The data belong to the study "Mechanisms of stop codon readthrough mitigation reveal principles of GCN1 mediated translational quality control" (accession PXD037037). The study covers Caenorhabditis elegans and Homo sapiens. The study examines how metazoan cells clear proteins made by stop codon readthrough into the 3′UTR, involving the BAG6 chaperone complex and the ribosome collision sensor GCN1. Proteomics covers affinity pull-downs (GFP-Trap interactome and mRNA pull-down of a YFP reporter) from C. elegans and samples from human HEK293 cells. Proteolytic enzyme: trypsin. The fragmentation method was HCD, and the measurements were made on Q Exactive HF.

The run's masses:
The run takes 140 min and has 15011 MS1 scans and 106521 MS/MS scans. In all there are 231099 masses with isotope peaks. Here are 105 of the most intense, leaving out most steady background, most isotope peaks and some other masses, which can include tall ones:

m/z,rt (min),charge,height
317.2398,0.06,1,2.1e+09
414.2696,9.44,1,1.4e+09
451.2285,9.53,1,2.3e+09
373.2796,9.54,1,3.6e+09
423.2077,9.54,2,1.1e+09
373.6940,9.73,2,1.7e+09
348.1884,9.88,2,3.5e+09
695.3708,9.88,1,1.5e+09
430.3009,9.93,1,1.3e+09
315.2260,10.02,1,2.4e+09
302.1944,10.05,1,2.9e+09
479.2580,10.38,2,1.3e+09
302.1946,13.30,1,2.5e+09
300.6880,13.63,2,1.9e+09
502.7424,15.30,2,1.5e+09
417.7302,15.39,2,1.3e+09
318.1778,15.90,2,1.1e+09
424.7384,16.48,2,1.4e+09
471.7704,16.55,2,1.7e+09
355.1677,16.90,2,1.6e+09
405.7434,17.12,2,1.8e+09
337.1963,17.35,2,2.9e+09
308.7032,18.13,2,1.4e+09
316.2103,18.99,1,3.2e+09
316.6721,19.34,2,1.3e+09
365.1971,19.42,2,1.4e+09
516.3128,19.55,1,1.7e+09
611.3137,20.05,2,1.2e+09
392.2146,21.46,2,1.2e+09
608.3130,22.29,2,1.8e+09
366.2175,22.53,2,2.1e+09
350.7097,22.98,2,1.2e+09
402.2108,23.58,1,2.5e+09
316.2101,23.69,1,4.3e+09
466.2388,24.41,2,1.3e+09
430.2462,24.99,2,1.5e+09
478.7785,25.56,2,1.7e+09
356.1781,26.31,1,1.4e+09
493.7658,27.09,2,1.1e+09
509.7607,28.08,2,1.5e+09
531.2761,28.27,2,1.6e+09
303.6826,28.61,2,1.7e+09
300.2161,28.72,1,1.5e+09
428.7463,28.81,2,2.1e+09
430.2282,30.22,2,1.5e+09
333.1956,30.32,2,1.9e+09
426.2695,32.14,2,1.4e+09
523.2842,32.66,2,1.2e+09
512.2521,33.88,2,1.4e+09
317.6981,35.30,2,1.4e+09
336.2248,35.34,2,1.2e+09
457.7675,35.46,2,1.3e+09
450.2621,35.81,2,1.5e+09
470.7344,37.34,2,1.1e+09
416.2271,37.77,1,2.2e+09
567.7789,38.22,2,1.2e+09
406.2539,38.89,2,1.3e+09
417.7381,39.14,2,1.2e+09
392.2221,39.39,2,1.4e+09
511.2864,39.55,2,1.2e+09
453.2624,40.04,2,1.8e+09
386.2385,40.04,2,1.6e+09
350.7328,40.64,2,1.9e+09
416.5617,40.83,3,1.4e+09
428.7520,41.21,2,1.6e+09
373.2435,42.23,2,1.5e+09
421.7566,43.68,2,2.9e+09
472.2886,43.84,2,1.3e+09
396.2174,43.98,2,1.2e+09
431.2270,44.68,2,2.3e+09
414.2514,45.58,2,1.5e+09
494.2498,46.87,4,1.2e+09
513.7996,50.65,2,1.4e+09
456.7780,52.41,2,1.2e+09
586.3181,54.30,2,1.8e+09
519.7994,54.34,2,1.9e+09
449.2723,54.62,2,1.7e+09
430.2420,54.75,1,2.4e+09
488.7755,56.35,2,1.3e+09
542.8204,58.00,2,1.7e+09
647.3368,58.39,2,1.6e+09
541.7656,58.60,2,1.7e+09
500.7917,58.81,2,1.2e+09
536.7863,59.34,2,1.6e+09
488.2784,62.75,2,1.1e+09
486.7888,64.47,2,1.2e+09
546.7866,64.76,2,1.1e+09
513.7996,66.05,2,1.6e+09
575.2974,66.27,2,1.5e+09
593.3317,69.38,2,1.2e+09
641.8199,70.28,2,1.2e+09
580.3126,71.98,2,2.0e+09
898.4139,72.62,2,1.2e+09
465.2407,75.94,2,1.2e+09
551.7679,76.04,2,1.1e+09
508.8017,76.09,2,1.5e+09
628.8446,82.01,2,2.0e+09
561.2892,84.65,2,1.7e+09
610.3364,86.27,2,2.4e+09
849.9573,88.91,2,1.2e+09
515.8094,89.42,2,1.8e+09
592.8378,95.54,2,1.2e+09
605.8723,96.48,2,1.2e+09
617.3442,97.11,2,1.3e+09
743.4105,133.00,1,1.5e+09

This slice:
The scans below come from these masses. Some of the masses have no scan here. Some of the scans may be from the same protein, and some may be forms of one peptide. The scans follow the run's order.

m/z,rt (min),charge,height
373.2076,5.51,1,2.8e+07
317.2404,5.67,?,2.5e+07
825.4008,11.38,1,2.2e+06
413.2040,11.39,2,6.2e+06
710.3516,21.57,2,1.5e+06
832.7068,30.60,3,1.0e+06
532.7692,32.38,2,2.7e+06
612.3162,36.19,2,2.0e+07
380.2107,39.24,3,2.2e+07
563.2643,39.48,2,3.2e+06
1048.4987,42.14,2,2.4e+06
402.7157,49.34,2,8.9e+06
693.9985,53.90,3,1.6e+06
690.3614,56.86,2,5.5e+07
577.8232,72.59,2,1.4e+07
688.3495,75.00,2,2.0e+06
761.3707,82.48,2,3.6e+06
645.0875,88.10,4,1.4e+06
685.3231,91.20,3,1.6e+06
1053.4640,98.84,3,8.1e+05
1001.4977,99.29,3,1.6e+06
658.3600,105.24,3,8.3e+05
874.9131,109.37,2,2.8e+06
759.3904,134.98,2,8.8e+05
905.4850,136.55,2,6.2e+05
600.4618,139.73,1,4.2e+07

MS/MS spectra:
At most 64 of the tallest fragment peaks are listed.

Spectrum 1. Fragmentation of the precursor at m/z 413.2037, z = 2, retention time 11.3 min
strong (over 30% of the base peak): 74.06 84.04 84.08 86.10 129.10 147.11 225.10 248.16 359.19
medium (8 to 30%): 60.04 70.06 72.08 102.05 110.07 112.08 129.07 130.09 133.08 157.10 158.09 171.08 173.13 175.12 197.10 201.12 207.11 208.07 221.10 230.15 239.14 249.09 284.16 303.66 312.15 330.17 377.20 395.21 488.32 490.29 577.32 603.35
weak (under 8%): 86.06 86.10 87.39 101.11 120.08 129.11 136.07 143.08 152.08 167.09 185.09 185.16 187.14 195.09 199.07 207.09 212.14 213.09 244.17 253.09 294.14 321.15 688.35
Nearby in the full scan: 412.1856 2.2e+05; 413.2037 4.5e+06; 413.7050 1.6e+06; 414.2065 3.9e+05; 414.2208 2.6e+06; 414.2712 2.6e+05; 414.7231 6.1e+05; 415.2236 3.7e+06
Candidate: M[+15.9949]TSLETK
Estimated probability: 99%
Alternative assignments: nothing close
Peak identities:
mz,ion
60.04,imm. S
74.06,imm. T
84.04,imm. E-H2O
84.08,imm. K-NH3
86.10,imm. L/I
101.11,imm. K
102.05,imm. E
129.10,y1-H2O
130.09,y1-NH3
147.11,y1
185.09,b2-CH4SO
221.10,a2
230.15,y2-H2O
248.16,y2
249.09,b2
312.15,internal SLE-H2O
330.17,internal SLE
359.19,y3-H2O
377.20,y3
490.29,y4
577.32,y5

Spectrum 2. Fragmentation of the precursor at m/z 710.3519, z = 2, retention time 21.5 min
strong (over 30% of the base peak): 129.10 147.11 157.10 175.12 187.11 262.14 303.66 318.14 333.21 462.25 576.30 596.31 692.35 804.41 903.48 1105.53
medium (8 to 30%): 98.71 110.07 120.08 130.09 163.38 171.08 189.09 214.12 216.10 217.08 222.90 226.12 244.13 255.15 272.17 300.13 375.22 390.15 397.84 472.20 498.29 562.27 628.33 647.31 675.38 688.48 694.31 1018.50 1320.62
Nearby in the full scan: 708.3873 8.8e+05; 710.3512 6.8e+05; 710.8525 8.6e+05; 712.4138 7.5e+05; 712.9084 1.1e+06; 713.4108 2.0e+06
Candidate: VGGTSDVEVNEK[+58.0055]K
Estimated probability: 75%
Alternative assignments: nothing close
Peak identities:
mz,ion
129.10,a2
130.09,y1-NH3
147.11,y1
157.10,b2
214.12,b3
216.10,internal GGT
333.21,y2
462.25,y3
472.20,internal EVNE
576.30,y4
804.41,y6
903.48,y7
1018.50,y8
1105.53,y9
1320.62,y12

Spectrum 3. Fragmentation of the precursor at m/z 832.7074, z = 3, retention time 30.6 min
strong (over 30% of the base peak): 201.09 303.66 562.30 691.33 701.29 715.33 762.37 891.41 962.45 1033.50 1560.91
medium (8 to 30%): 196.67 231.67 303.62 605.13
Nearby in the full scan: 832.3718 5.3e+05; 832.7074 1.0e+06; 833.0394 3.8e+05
Candidate: ARSEAAEAGNGAETM[+15.9949]AAEAESAQTR isolated at M+1
Estimated probability: 85%
Alternative assignments: nothing close
Peak identities:
mz,ion
201.09,internal EA
562.30,y5
691.33,y6
715.33,b7
762.37,y7
891.41,y8
962.45,y9
1033.50,y10

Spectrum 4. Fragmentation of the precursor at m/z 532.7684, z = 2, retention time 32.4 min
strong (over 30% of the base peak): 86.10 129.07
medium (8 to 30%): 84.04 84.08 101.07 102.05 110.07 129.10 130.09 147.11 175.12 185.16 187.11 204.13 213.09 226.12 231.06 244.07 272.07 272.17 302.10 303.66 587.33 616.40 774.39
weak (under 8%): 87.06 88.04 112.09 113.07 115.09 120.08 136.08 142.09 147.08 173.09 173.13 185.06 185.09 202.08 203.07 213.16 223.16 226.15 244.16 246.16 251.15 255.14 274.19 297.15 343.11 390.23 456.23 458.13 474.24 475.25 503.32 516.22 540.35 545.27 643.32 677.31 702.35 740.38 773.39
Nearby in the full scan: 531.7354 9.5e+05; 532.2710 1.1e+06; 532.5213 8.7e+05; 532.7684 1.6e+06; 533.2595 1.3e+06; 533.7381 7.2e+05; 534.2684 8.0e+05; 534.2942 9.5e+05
Candidate: DDAM[+15.9949]LLK[+58.0055]GK
Estimated probability: 75%
Alternative assignments: nothing close
Peak identities:
mz,ion
84.08,imm. K-NH3
86.10,imm. L/I
88.04,a1
129.10,y1-H2O
130.09,y1-NH3
147.11,y1
187.11,y2-NH3
203.07,a2
204.13,y2
231.06,b2
302.10,b3
390.23,y3
475.25,y8 2+
503.32,y4
616.40,y5

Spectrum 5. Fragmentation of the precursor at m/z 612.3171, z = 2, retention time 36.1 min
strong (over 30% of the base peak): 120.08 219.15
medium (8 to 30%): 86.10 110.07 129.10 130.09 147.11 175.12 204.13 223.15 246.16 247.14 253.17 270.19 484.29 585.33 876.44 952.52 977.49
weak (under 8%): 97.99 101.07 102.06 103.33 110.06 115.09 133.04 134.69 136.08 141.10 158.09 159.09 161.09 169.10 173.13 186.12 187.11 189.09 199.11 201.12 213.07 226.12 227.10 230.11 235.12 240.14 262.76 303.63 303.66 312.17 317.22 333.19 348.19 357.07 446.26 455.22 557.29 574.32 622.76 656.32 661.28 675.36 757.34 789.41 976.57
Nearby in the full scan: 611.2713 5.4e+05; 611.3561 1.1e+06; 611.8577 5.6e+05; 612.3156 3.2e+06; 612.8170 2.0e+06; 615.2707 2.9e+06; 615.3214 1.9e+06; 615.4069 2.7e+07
Candidate: FVTSNTQELGK
Estimated probability: 99%
Alternative assignments: nothing close
Peak identities:
mz,ion
86.10,imm. L/I
101.07,imm. Q
102.06,imm. E
120.08,imm. F
129.10,y1-H2O
130.09,y1-NH3
147.11,y1
161.09,internal TS-CO
173.13,internal VT-CO
186.12,y2-H2O
187.11,y2-NH3
189.09,internal TS
201.12,internal VT
204.13,y2
219.15,a2
230.11,internal TQ
247.14,b2
317.22,y3
348.19,b3
446.26,y4
557.29,y5-NH3
574.32,y5
675.36,y6
789.41,y7
876.44,y8
977.49,y9

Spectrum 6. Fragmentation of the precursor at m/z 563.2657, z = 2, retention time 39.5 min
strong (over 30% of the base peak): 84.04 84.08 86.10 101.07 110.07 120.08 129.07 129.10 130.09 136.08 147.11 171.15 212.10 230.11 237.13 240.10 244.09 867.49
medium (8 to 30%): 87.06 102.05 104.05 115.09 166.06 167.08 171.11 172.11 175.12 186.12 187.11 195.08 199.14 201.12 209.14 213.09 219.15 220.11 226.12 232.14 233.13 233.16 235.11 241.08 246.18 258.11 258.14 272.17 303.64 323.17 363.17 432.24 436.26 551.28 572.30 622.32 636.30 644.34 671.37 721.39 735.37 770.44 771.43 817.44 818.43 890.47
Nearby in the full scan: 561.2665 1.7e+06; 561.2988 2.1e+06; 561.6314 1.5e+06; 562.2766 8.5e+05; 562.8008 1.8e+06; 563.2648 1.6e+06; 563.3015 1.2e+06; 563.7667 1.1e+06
Candidate: AGDFVNM[+15.9949]VEK
Estimated probability: 99%
Alternative assignments: nothing close
Peak identities:
mz,ion
84.04,imm. E-H2O
84.08,imm. K-NH3
87.06,imm. N
101.07,a2
102.05,imm. E
104.05,imm. M
120.08,imm. F
129.07,b2
129.10,y1-H2O
130.09,y1-NH3
147.11,y1
244.09,b3
258.14,y2-H2O
572.30,y5-CH4SO
636.30,y5
671.37,y6-CH4SO
735.37,y6

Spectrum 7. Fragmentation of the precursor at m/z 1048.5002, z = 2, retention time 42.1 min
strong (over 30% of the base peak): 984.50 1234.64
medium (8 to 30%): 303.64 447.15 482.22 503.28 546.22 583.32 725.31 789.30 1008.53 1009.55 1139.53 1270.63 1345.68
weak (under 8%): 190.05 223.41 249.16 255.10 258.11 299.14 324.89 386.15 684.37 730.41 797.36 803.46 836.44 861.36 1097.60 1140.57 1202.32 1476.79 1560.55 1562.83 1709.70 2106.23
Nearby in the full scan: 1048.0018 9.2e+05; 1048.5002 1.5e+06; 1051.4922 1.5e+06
Candidate: M[+15.9949]PC[+57.0215]QSLQPEPINTPTHTK isolated at M+1
Estimated probability: 90%
Alternative assignments: nothing close
Peak identities:
mz,ion
583.32,y5
684.37,y6
797.36,b7-CH4SO
861.36,b7
1008.53,y9
1234.64,y11
1345.68,y12-NH3
1562.83,y14

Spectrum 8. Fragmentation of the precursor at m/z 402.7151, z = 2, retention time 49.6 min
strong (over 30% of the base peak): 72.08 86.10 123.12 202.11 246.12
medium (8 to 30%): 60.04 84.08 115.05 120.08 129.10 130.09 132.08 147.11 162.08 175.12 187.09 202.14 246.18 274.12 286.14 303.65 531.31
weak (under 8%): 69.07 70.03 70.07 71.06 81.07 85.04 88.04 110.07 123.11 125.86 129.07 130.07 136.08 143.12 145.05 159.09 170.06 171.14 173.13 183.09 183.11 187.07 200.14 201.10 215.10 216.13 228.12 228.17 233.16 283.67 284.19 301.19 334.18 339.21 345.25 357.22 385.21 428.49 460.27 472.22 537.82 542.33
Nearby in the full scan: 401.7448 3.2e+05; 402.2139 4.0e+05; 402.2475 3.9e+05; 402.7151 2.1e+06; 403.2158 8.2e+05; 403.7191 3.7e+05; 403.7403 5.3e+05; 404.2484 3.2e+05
Candidate: SWADVVK
Estimated probability: 99%
Alternative assignments: nothing close
Peak identities:
mz,ion
60.04,a1
72.08,imm. V
84.08,imm. K-NH3
88.04,imm. D
129.10,y1-H2O
130.09,y1-NH3
147.11,y1
159.09,imm. W
228.17,y2-H2O
246.12,a2
246.18,y2
274.12,b2
286.14,internal ADV
345.25,y3
385.21,internal ADVV
460.27,y4
472.22,internal WADV
531.31,y5

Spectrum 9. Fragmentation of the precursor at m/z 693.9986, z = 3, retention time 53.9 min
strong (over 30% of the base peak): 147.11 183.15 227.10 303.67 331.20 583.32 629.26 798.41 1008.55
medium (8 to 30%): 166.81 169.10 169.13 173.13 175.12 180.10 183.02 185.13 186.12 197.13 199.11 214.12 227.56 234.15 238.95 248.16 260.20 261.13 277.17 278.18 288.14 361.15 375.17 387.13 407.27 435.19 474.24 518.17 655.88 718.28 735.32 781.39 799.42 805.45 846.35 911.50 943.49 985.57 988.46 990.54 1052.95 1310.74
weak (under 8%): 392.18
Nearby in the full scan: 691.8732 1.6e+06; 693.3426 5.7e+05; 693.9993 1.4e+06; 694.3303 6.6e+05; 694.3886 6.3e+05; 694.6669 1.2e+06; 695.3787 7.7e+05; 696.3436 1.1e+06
Candidate: MPC[+57.0215]Q[+0.9840]SLQPEPINTPTHTK
Estimated probability: 85%
Alternative assignments: MPC[+57.0215]QSLQ[+0.9840]PEPINTPTHTK - 10%
The fragments leave the site open.
Peak identities (best match):
mz,ion
147.11,y1
248.16,y2
387.13,internal PC[+57.0215]Q[+0.9840]
518.17,b4
583.32,y5
718.28,b6
781.39,y7-NH3
798.41,y7
846.35,b7
911.50,y8
990.54,y9-H2O
1008.55,y9

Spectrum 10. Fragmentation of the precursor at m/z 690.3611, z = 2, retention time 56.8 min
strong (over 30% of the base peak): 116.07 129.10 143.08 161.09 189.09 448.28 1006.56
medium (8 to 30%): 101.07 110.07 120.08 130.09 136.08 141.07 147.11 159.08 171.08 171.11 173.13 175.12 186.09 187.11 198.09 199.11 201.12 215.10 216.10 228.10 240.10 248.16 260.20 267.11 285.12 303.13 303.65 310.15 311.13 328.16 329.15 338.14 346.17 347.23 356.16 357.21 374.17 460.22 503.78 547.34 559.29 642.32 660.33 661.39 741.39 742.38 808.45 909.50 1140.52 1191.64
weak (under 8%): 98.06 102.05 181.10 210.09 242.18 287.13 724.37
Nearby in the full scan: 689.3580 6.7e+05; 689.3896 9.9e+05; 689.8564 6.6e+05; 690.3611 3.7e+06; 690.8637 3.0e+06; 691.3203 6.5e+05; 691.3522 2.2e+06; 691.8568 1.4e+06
Candidate: STGGAPTFNVTVTK
Estimated probability: 99%
Alternative assignments: nothing close
Peak identities:
mz,ion
120.08,imm. F
129.10,y1-H2O
130.09,y1-NH3
141.07,internal TG-H2O
147.11,y1
159.08,internal TG
161.09,a2
171.08,b2-H2O
171.11,internal PT-CO
173.13,internal VT-CO
181.10,internal PT-H2O
186.09,internal GGA
189.09,b2
198.09,internal TGG-H2O
199.11,internal PT
201.12,internal VT
216.10,internal TGG
228.10,b3-H2O
248.16,y2
285.12,b4-H2O
287.13,internal TGGA
303.13,b4
346.17,a5
347.23,y3
356.16,b5-H2O
374.17,b5
448.28,y4
460.22,internal PTFN
503.78,y9 2+
547.34,y5
559.29,y11-NH3 2+
660.33,internal PTFNVT
661.39,y6
808.45,y7
909.50,y8
1006.56,y9
1191.64,y12

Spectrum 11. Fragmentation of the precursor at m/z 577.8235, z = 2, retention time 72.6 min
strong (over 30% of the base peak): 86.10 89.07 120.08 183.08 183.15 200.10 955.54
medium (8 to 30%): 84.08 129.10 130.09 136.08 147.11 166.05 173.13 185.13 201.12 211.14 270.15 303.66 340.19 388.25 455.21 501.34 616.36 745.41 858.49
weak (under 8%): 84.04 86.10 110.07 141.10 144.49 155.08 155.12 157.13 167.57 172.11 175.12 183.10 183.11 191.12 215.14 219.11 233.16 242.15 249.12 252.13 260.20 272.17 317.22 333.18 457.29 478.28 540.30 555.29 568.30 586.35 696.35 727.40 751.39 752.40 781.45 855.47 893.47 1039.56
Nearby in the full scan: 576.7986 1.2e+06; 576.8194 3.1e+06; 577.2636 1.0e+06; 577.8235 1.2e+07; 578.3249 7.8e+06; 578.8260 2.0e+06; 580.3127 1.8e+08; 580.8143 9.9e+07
Candidate: AQPLEDLAGLK
Estimated probability: 99%
Alternative assignments: nothing close
Peak identities:
mz,ion
84.04,imm. E-H2O
84.08,imm. K-NH3
86.10,imm. L/I
129.10,y1-H2O
130.09,y1-NH3
147.11,y1
157.13,internal LA-CO
172.11,a2
183.08,b2-NH3
183.15,internal PL-CO
185.13,internal LA
200.10,b2
211.14,internal PL
242.15,internal LAG
260.20,y2
317.22,y3
340.19,internal PLE
388.25,y4
455.21,internal PLED
478.28,y9 2+
501.34,y5
568.30,internal PLEDL
616.36,y6
727.40,y7-H2O
745.41,y7
858.49,y8
955.54,y9

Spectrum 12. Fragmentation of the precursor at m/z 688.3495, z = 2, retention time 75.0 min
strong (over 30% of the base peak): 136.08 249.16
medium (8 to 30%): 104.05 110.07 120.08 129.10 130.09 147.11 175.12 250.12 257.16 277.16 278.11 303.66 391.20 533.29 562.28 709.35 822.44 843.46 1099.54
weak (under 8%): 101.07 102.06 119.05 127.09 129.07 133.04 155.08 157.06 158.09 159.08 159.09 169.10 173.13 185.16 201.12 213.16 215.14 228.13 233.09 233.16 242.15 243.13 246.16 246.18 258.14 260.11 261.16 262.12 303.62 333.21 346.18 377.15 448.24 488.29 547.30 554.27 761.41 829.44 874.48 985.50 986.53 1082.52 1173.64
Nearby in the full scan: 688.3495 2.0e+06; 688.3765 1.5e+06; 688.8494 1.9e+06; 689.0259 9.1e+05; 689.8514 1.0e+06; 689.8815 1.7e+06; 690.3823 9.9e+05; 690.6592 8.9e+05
Candidate: YINYIFNDSVK
Estimated probability: 99%
Alternative assignments: nothing close
Peak identities:
mz,ion
120.08,imm. F
129.10,y1-H2O
130.09,y1-NH3
136.08,imm. Y
147.11,y1
228.13,internal IN
233.16,internal IF-CO
246.18,y2
249.16,a2
250.12,internal NY-CO
261.16,internal IF
262.12,internal FN
277.16,b2
278.11,internal NY
333.21,y3
346.18,y6-H2O 2+
377.15,internal FND
391.20,b3
448.24,y4
554.27,b4
562.28,y5
709.35,y6
822.44,y7
985.50,y8
1082.52,y9-NH3
1099.54,y9

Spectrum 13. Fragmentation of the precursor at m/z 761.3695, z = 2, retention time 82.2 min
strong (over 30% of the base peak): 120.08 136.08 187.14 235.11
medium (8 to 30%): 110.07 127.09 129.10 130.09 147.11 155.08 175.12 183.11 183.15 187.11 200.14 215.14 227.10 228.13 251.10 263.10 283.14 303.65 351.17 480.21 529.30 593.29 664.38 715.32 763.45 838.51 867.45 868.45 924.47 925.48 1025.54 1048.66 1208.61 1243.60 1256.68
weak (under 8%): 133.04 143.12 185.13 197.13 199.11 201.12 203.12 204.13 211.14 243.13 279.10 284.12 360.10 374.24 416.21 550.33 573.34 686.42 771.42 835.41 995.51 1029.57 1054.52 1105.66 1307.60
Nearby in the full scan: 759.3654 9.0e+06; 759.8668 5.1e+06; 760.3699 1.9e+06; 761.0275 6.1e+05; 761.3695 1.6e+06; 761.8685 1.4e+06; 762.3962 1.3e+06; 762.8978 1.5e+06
Candidate: TLN[+0.9840]DELEIIEGM[+15.9949]K
Estimated probability: 75%
Alternative assignments: TLN[+0.9840]DELELIEGM[+15.9949]K - 10%
The I/L forms fit the peaks equally well.
Peak identities (best match):
mz,ion
129.10,y1-H2O
130.09,y1-NH3
147.11,y1
187.14,a2
197.13,b2-H2O
215.14,b2
351.17,y3
360.10,internal N[+0.9840]DE
416.21,y4-CH4SO
480.21,y4
529.30,y5-CH4SO
593.29,y5
835.41,y7
1243.60,y11-CH4SO
1307.60,y11

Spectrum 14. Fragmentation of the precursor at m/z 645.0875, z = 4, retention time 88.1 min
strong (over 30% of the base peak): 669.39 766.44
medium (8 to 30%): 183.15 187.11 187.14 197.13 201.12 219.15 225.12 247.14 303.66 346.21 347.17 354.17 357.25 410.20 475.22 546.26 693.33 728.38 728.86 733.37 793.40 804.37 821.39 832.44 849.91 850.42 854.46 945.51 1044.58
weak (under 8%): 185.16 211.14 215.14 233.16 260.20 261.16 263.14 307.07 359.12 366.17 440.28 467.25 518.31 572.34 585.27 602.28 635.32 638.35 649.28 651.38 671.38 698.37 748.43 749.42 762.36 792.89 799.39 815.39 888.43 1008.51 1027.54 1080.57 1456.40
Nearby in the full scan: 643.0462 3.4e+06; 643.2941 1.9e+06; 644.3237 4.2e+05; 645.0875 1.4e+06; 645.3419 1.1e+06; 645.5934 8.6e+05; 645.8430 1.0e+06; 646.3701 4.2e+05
Candidate: VSFGGHLRPELFDENLPPNTPLK
Estimated probability: 90%
Alternative assignments: nothing close
Peak identities:
mz,ion
187.11,b2
260.20,y2
357.25,y3
359.12,internal DEN
410.20,internal PPNT
440.28,y4-H2O
572.34,y5
585.27,b6
602.28,internal PELFD
651.38,y6-H2O
669.39,y6
698.37,b7
728.38,b13 2+
748.43,y7-H2O
749.42,y7-NH3
766.44,y7
792.89,b14 2+
793.40,b14 2+ isotope
849.91,b15 2+
854.46,b8
1080.57,b10

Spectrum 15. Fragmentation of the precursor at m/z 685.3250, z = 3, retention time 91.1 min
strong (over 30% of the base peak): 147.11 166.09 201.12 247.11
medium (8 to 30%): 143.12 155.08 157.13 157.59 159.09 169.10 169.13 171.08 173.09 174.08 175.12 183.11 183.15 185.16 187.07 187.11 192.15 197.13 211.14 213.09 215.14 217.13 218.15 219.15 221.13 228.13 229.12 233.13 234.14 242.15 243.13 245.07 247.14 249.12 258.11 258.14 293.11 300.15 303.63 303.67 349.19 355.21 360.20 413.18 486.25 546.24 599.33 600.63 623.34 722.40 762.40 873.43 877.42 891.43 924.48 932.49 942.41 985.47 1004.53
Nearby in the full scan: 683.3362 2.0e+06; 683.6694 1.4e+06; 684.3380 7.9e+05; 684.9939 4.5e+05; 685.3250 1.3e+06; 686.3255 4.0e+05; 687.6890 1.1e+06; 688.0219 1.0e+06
Candidate: VM[+15.9949]IDAASTEDLEYLMHAK isolated at M+1
Estimated probability: 99%
Alternative assignments: nothing close
Peak identities:
mz,ion
147.11,y1
183.11,b2-CH4SO
201.12,y2-NH3
218.15,y2
247.11,b2
258.11,internal DAA
300.15,internal IDA
355.21,y3
486.25,y4
599.33,y5
762.40,y6
873.43,y7-H2O
891.43,y7
1004.53,y8

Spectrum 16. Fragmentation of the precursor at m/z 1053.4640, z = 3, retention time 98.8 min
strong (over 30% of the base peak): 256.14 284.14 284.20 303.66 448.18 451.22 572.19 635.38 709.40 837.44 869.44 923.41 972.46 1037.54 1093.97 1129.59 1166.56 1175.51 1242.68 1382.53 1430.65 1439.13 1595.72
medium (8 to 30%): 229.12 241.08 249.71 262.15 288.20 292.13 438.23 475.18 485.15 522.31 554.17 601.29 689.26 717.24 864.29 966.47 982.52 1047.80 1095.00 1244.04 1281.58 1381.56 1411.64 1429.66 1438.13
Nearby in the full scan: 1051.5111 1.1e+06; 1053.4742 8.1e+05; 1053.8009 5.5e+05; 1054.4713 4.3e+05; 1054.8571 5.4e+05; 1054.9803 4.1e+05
Candidate: ALVLDC[+57.0215]HYPEDEVGQEDEAESDIFSIR plus a sodium ion in place of a proton (+21.982 Da), site not determined
Estimated probability: 90%
Alternative assignments: nothing close
Peak identities:
mz,ion
284.20,b3
288.20,y2
522.31,y4
635.38,y5
837.44,y7
923.41,y16 2+
972.46,b8
1037.54,y9
1047.80,p-NH3 3+
1093.97,y19 2+
1166.56,y10
1175.51,y20 2+
1244.04,y21 2+
1281.58,y11
1381.56,y23 2+
1595.72,y14

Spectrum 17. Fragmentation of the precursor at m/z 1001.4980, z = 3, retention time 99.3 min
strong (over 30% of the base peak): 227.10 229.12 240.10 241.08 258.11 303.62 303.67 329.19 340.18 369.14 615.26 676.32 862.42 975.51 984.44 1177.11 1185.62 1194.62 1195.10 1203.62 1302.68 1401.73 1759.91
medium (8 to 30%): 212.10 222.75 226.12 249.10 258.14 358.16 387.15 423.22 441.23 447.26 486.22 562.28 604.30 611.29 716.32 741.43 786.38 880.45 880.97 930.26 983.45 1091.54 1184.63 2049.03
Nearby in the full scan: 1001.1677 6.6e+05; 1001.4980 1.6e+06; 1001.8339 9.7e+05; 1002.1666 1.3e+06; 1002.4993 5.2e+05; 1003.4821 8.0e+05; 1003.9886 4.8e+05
Candidate: VEEQEPELTSTPNFVVEVIK[+58.0055]NDDGKK
Estimated probability: 75%
Alternative assignments: nothing close
Peak identities:
mz,ion
212.10,internal PN
227.10,internal EP
229.12,b2
340.18,internal PEL
358.16,b3
441.23,internal PELT
447.26,y4
486.22,b4
562.28,y5
615.26,b5
676.32,y6
862.42,y7
880.45,y15 2+
975.51,y8
1185.62,y10-H2O
1194.62,y21 2+
1203.62,y10
1302.68,y11
1401.73,y12
1759.91,y15
2049.03,y18

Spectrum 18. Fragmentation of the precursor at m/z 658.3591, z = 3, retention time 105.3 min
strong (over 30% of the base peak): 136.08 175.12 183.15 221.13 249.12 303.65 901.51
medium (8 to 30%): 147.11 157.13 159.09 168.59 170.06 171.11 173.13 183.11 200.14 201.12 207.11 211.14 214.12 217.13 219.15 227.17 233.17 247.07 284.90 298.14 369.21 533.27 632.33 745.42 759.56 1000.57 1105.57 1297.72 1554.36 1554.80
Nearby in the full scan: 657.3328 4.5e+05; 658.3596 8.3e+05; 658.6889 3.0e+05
Candidate: TFVNITPAEVGVLVGK[+58.0055]DR
Estimated probability: 40%
Alternative assignments: nothing close
Peak identities:
mz,ion
175.12,y1
214.12,internal VN
221.13,a2
249.12,b2
533.27,y4
632.33,y5
745.42,y6
901.51,y8
1000.57,y9
1297.72,y12

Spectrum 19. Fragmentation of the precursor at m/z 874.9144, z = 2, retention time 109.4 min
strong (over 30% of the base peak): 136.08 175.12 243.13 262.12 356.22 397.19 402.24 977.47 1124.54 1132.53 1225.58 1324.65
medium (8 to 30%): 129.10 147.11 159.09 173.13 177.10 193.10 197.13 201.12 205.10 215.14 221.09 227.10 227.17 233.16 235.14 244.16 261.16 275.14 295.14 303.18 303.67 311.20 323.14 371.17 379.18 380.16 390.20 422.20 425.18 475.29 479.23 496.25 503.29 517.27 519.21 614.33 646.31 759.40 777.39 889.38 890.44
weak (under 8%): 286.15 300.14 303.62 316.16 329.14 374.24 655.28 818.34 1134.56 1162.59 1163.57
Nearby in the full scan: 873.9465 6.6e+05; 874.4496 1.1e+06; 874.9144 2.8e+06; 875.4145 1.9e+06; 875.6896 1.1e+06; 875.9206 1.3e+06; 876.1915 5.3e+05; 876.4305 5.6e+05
Candidate: GFGYVTFSMLEDVQR
Estimated probability: 99%
Alternative assignments: nothing close
Peak identities:
mz,ion
136.08,imm. Y
173.13,internal VT-CO
175.12,y1
177.10,a2
193.10,internal GY-CO
201.12,internal VT
205.10,b2
215.14,internal LE-CO
221.09,internal GY
243.13,internal LE
262.12,b3
286.15,y2-NH3
303.18,y2
397.19,a4
402.24,y3
425.18,b4
479.23,internal FSML
517.27,y4
646.31,y5
759.40,y6
890.44,y7
977.47,y8
1124.54,y9
1225.58,y10
1324.65,y11

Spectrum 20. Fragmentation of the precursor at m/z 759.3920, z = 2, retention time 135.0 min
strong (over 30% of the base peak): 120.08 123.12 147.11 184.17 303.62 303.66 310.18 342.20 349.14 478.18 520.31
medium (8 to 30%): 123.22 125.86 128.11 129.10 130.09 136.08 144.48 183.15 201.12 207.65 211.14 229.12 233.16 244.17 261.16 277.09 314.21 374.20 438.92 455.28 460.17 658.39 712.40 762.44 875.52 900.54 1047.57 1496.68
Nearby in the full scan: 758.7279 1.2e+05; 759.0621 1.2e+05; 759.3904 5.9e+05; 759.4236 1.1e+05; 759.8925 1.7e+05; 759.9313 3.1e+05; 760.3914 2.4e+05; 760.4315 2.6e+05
Candidate: unknown

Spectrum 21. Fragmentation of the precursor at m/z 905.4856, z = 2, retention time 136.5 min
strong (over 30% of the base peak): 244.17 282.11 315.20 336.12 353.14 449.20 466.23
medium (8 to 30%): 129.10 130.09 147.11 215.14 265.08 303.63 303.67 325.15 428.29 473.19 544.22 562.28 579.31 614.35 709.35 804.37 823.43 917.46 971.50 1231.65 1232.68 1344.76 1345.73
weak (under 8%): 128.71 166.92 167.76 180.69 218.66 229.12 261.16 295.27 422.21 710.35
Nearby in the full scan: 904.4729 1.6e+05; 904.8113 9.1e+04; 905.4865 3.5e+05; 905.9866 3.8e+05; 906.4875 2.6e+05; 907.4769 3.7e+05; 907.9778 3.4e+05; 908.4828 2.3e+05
Candidate: N[-17.0265]SPAILFIDEIDAIAPK
Estimated probability: 70%
Alternative assignments: nothing close
Peak identities:
mz,ion
129.10,y1-H2O
130.09,y1-NH3
147.11,y1
229.12,internal ID
244.17,y2
261.16,internal LF
265.08,b3-NH3
282.11,b3
315.20,y3
325.15,a4
336.12,b4-NH3
353.14,b4
428.29,y4
449.20,b5-NH3
466.23,b5
473.19,internal DEID
562.28,b6-NH3
579.31,b6
614.35,y6
709.35,b7-NH3
971.50,y9
1231.65,y11
1344.76,y12

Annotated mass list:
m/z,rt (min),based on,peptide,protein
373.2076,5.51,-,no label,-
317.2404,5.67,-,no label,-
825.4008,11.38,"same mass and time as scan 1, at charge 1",M[+15.9949]TSLETK,MKI67
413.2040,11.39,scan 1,M[+15.9949]TSLETK,MKI67
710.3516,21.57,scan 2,VGGTSDVEVNEK[+58.0055]K (uncertain),"HSPD1, if the peptide is right"
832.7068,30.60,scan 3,ARSEAAEAGNGAETM[+15.9949]AAEAESAQTR isolated at M+1,AKAP8
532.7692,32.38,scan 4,DDAM[+15.9949]LLK[+58.0055]GK (uncertain),"HSPD1, if the peptide is right"
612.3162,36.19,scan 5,FVTSNTQELGK,SRRT
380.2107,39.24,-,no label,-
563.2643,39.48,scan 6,AGDFVNM[+15.9949]VEK,HSPD1
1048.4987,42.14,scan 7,M[+15.9949]PC[+57.0215]QSLQPEPINTPTHTK isolated at M+1,MKI67
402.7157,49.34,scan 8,SWADVVK,MKI67
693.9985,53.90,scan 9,MPC[+57.0215]Q[+0.9840]SLQPEPINTPTHTK (site uncertain),MKI67
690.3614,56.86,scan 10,STGGAPTFNVTVTK,PFN1
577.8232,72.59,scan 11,AQPLEDLAGLK,MKI67
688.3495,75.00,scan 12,YINYIFNDSVK,HERC5
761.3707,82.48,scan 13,TLN[+0.9840]DELEIIEGM[+15.9949]K (I or L uncertain),HSPD1 (or a close relative)
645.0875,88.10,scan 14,VSFGGHLRPELFDENLPPNTPLK,MKI67
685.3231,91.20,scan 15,VM[+15.9949]IDAASTEDLEYLMHAK isolated at M+1,HELZ
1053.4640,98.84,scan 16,ALVLDC[+57.0215]HYPEDEVGQEDEAESDIFSIR with a sodium ion in place of a proton (+21.982 Da); the site is not settled,C1QBP
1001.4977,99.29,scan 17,VEEQEPELTSTPNFVVEVIK[+58.0055]NDDGKK (uncertain),"C1QBP, if the peptide is right"
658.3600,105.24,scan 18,TFVNITPAEVGVLVGK[+58.0055]DR (only a guess),"PFN1, if the peptide is right"
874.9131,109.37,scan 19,GFGYVTFSMLEDVQR,RBM28
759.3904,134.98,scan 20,no label,-
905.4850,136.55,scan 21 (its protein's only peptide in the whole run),N[-17.0265]SPAILFIDEIDAIAPK (uncertain),"cdc-48.2, if the peptide is right (rests on one peptide)"
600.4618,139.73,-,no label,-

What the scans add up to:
- Scans 1, 7, 8, 9, 11 and 14: 5 peptides of Proliferation marker protein Ki-67 (MKI67, P46013, Homo sapiens). These scans cover residues 506-528, 660-666, 851-857, 1005-1022 and 1461-1471 of its 3256 residues.
- Scans 6 and 13: 2 peptides of 60 kDa heat shock protein, mitochondrial (HSPD1, P10809, Homo sapiens). These scans cover residues 206-218 and 507-516 of its 573 residues. 1 of the peptides could also come from a close relative. Scans 2 and 4 may belong here too.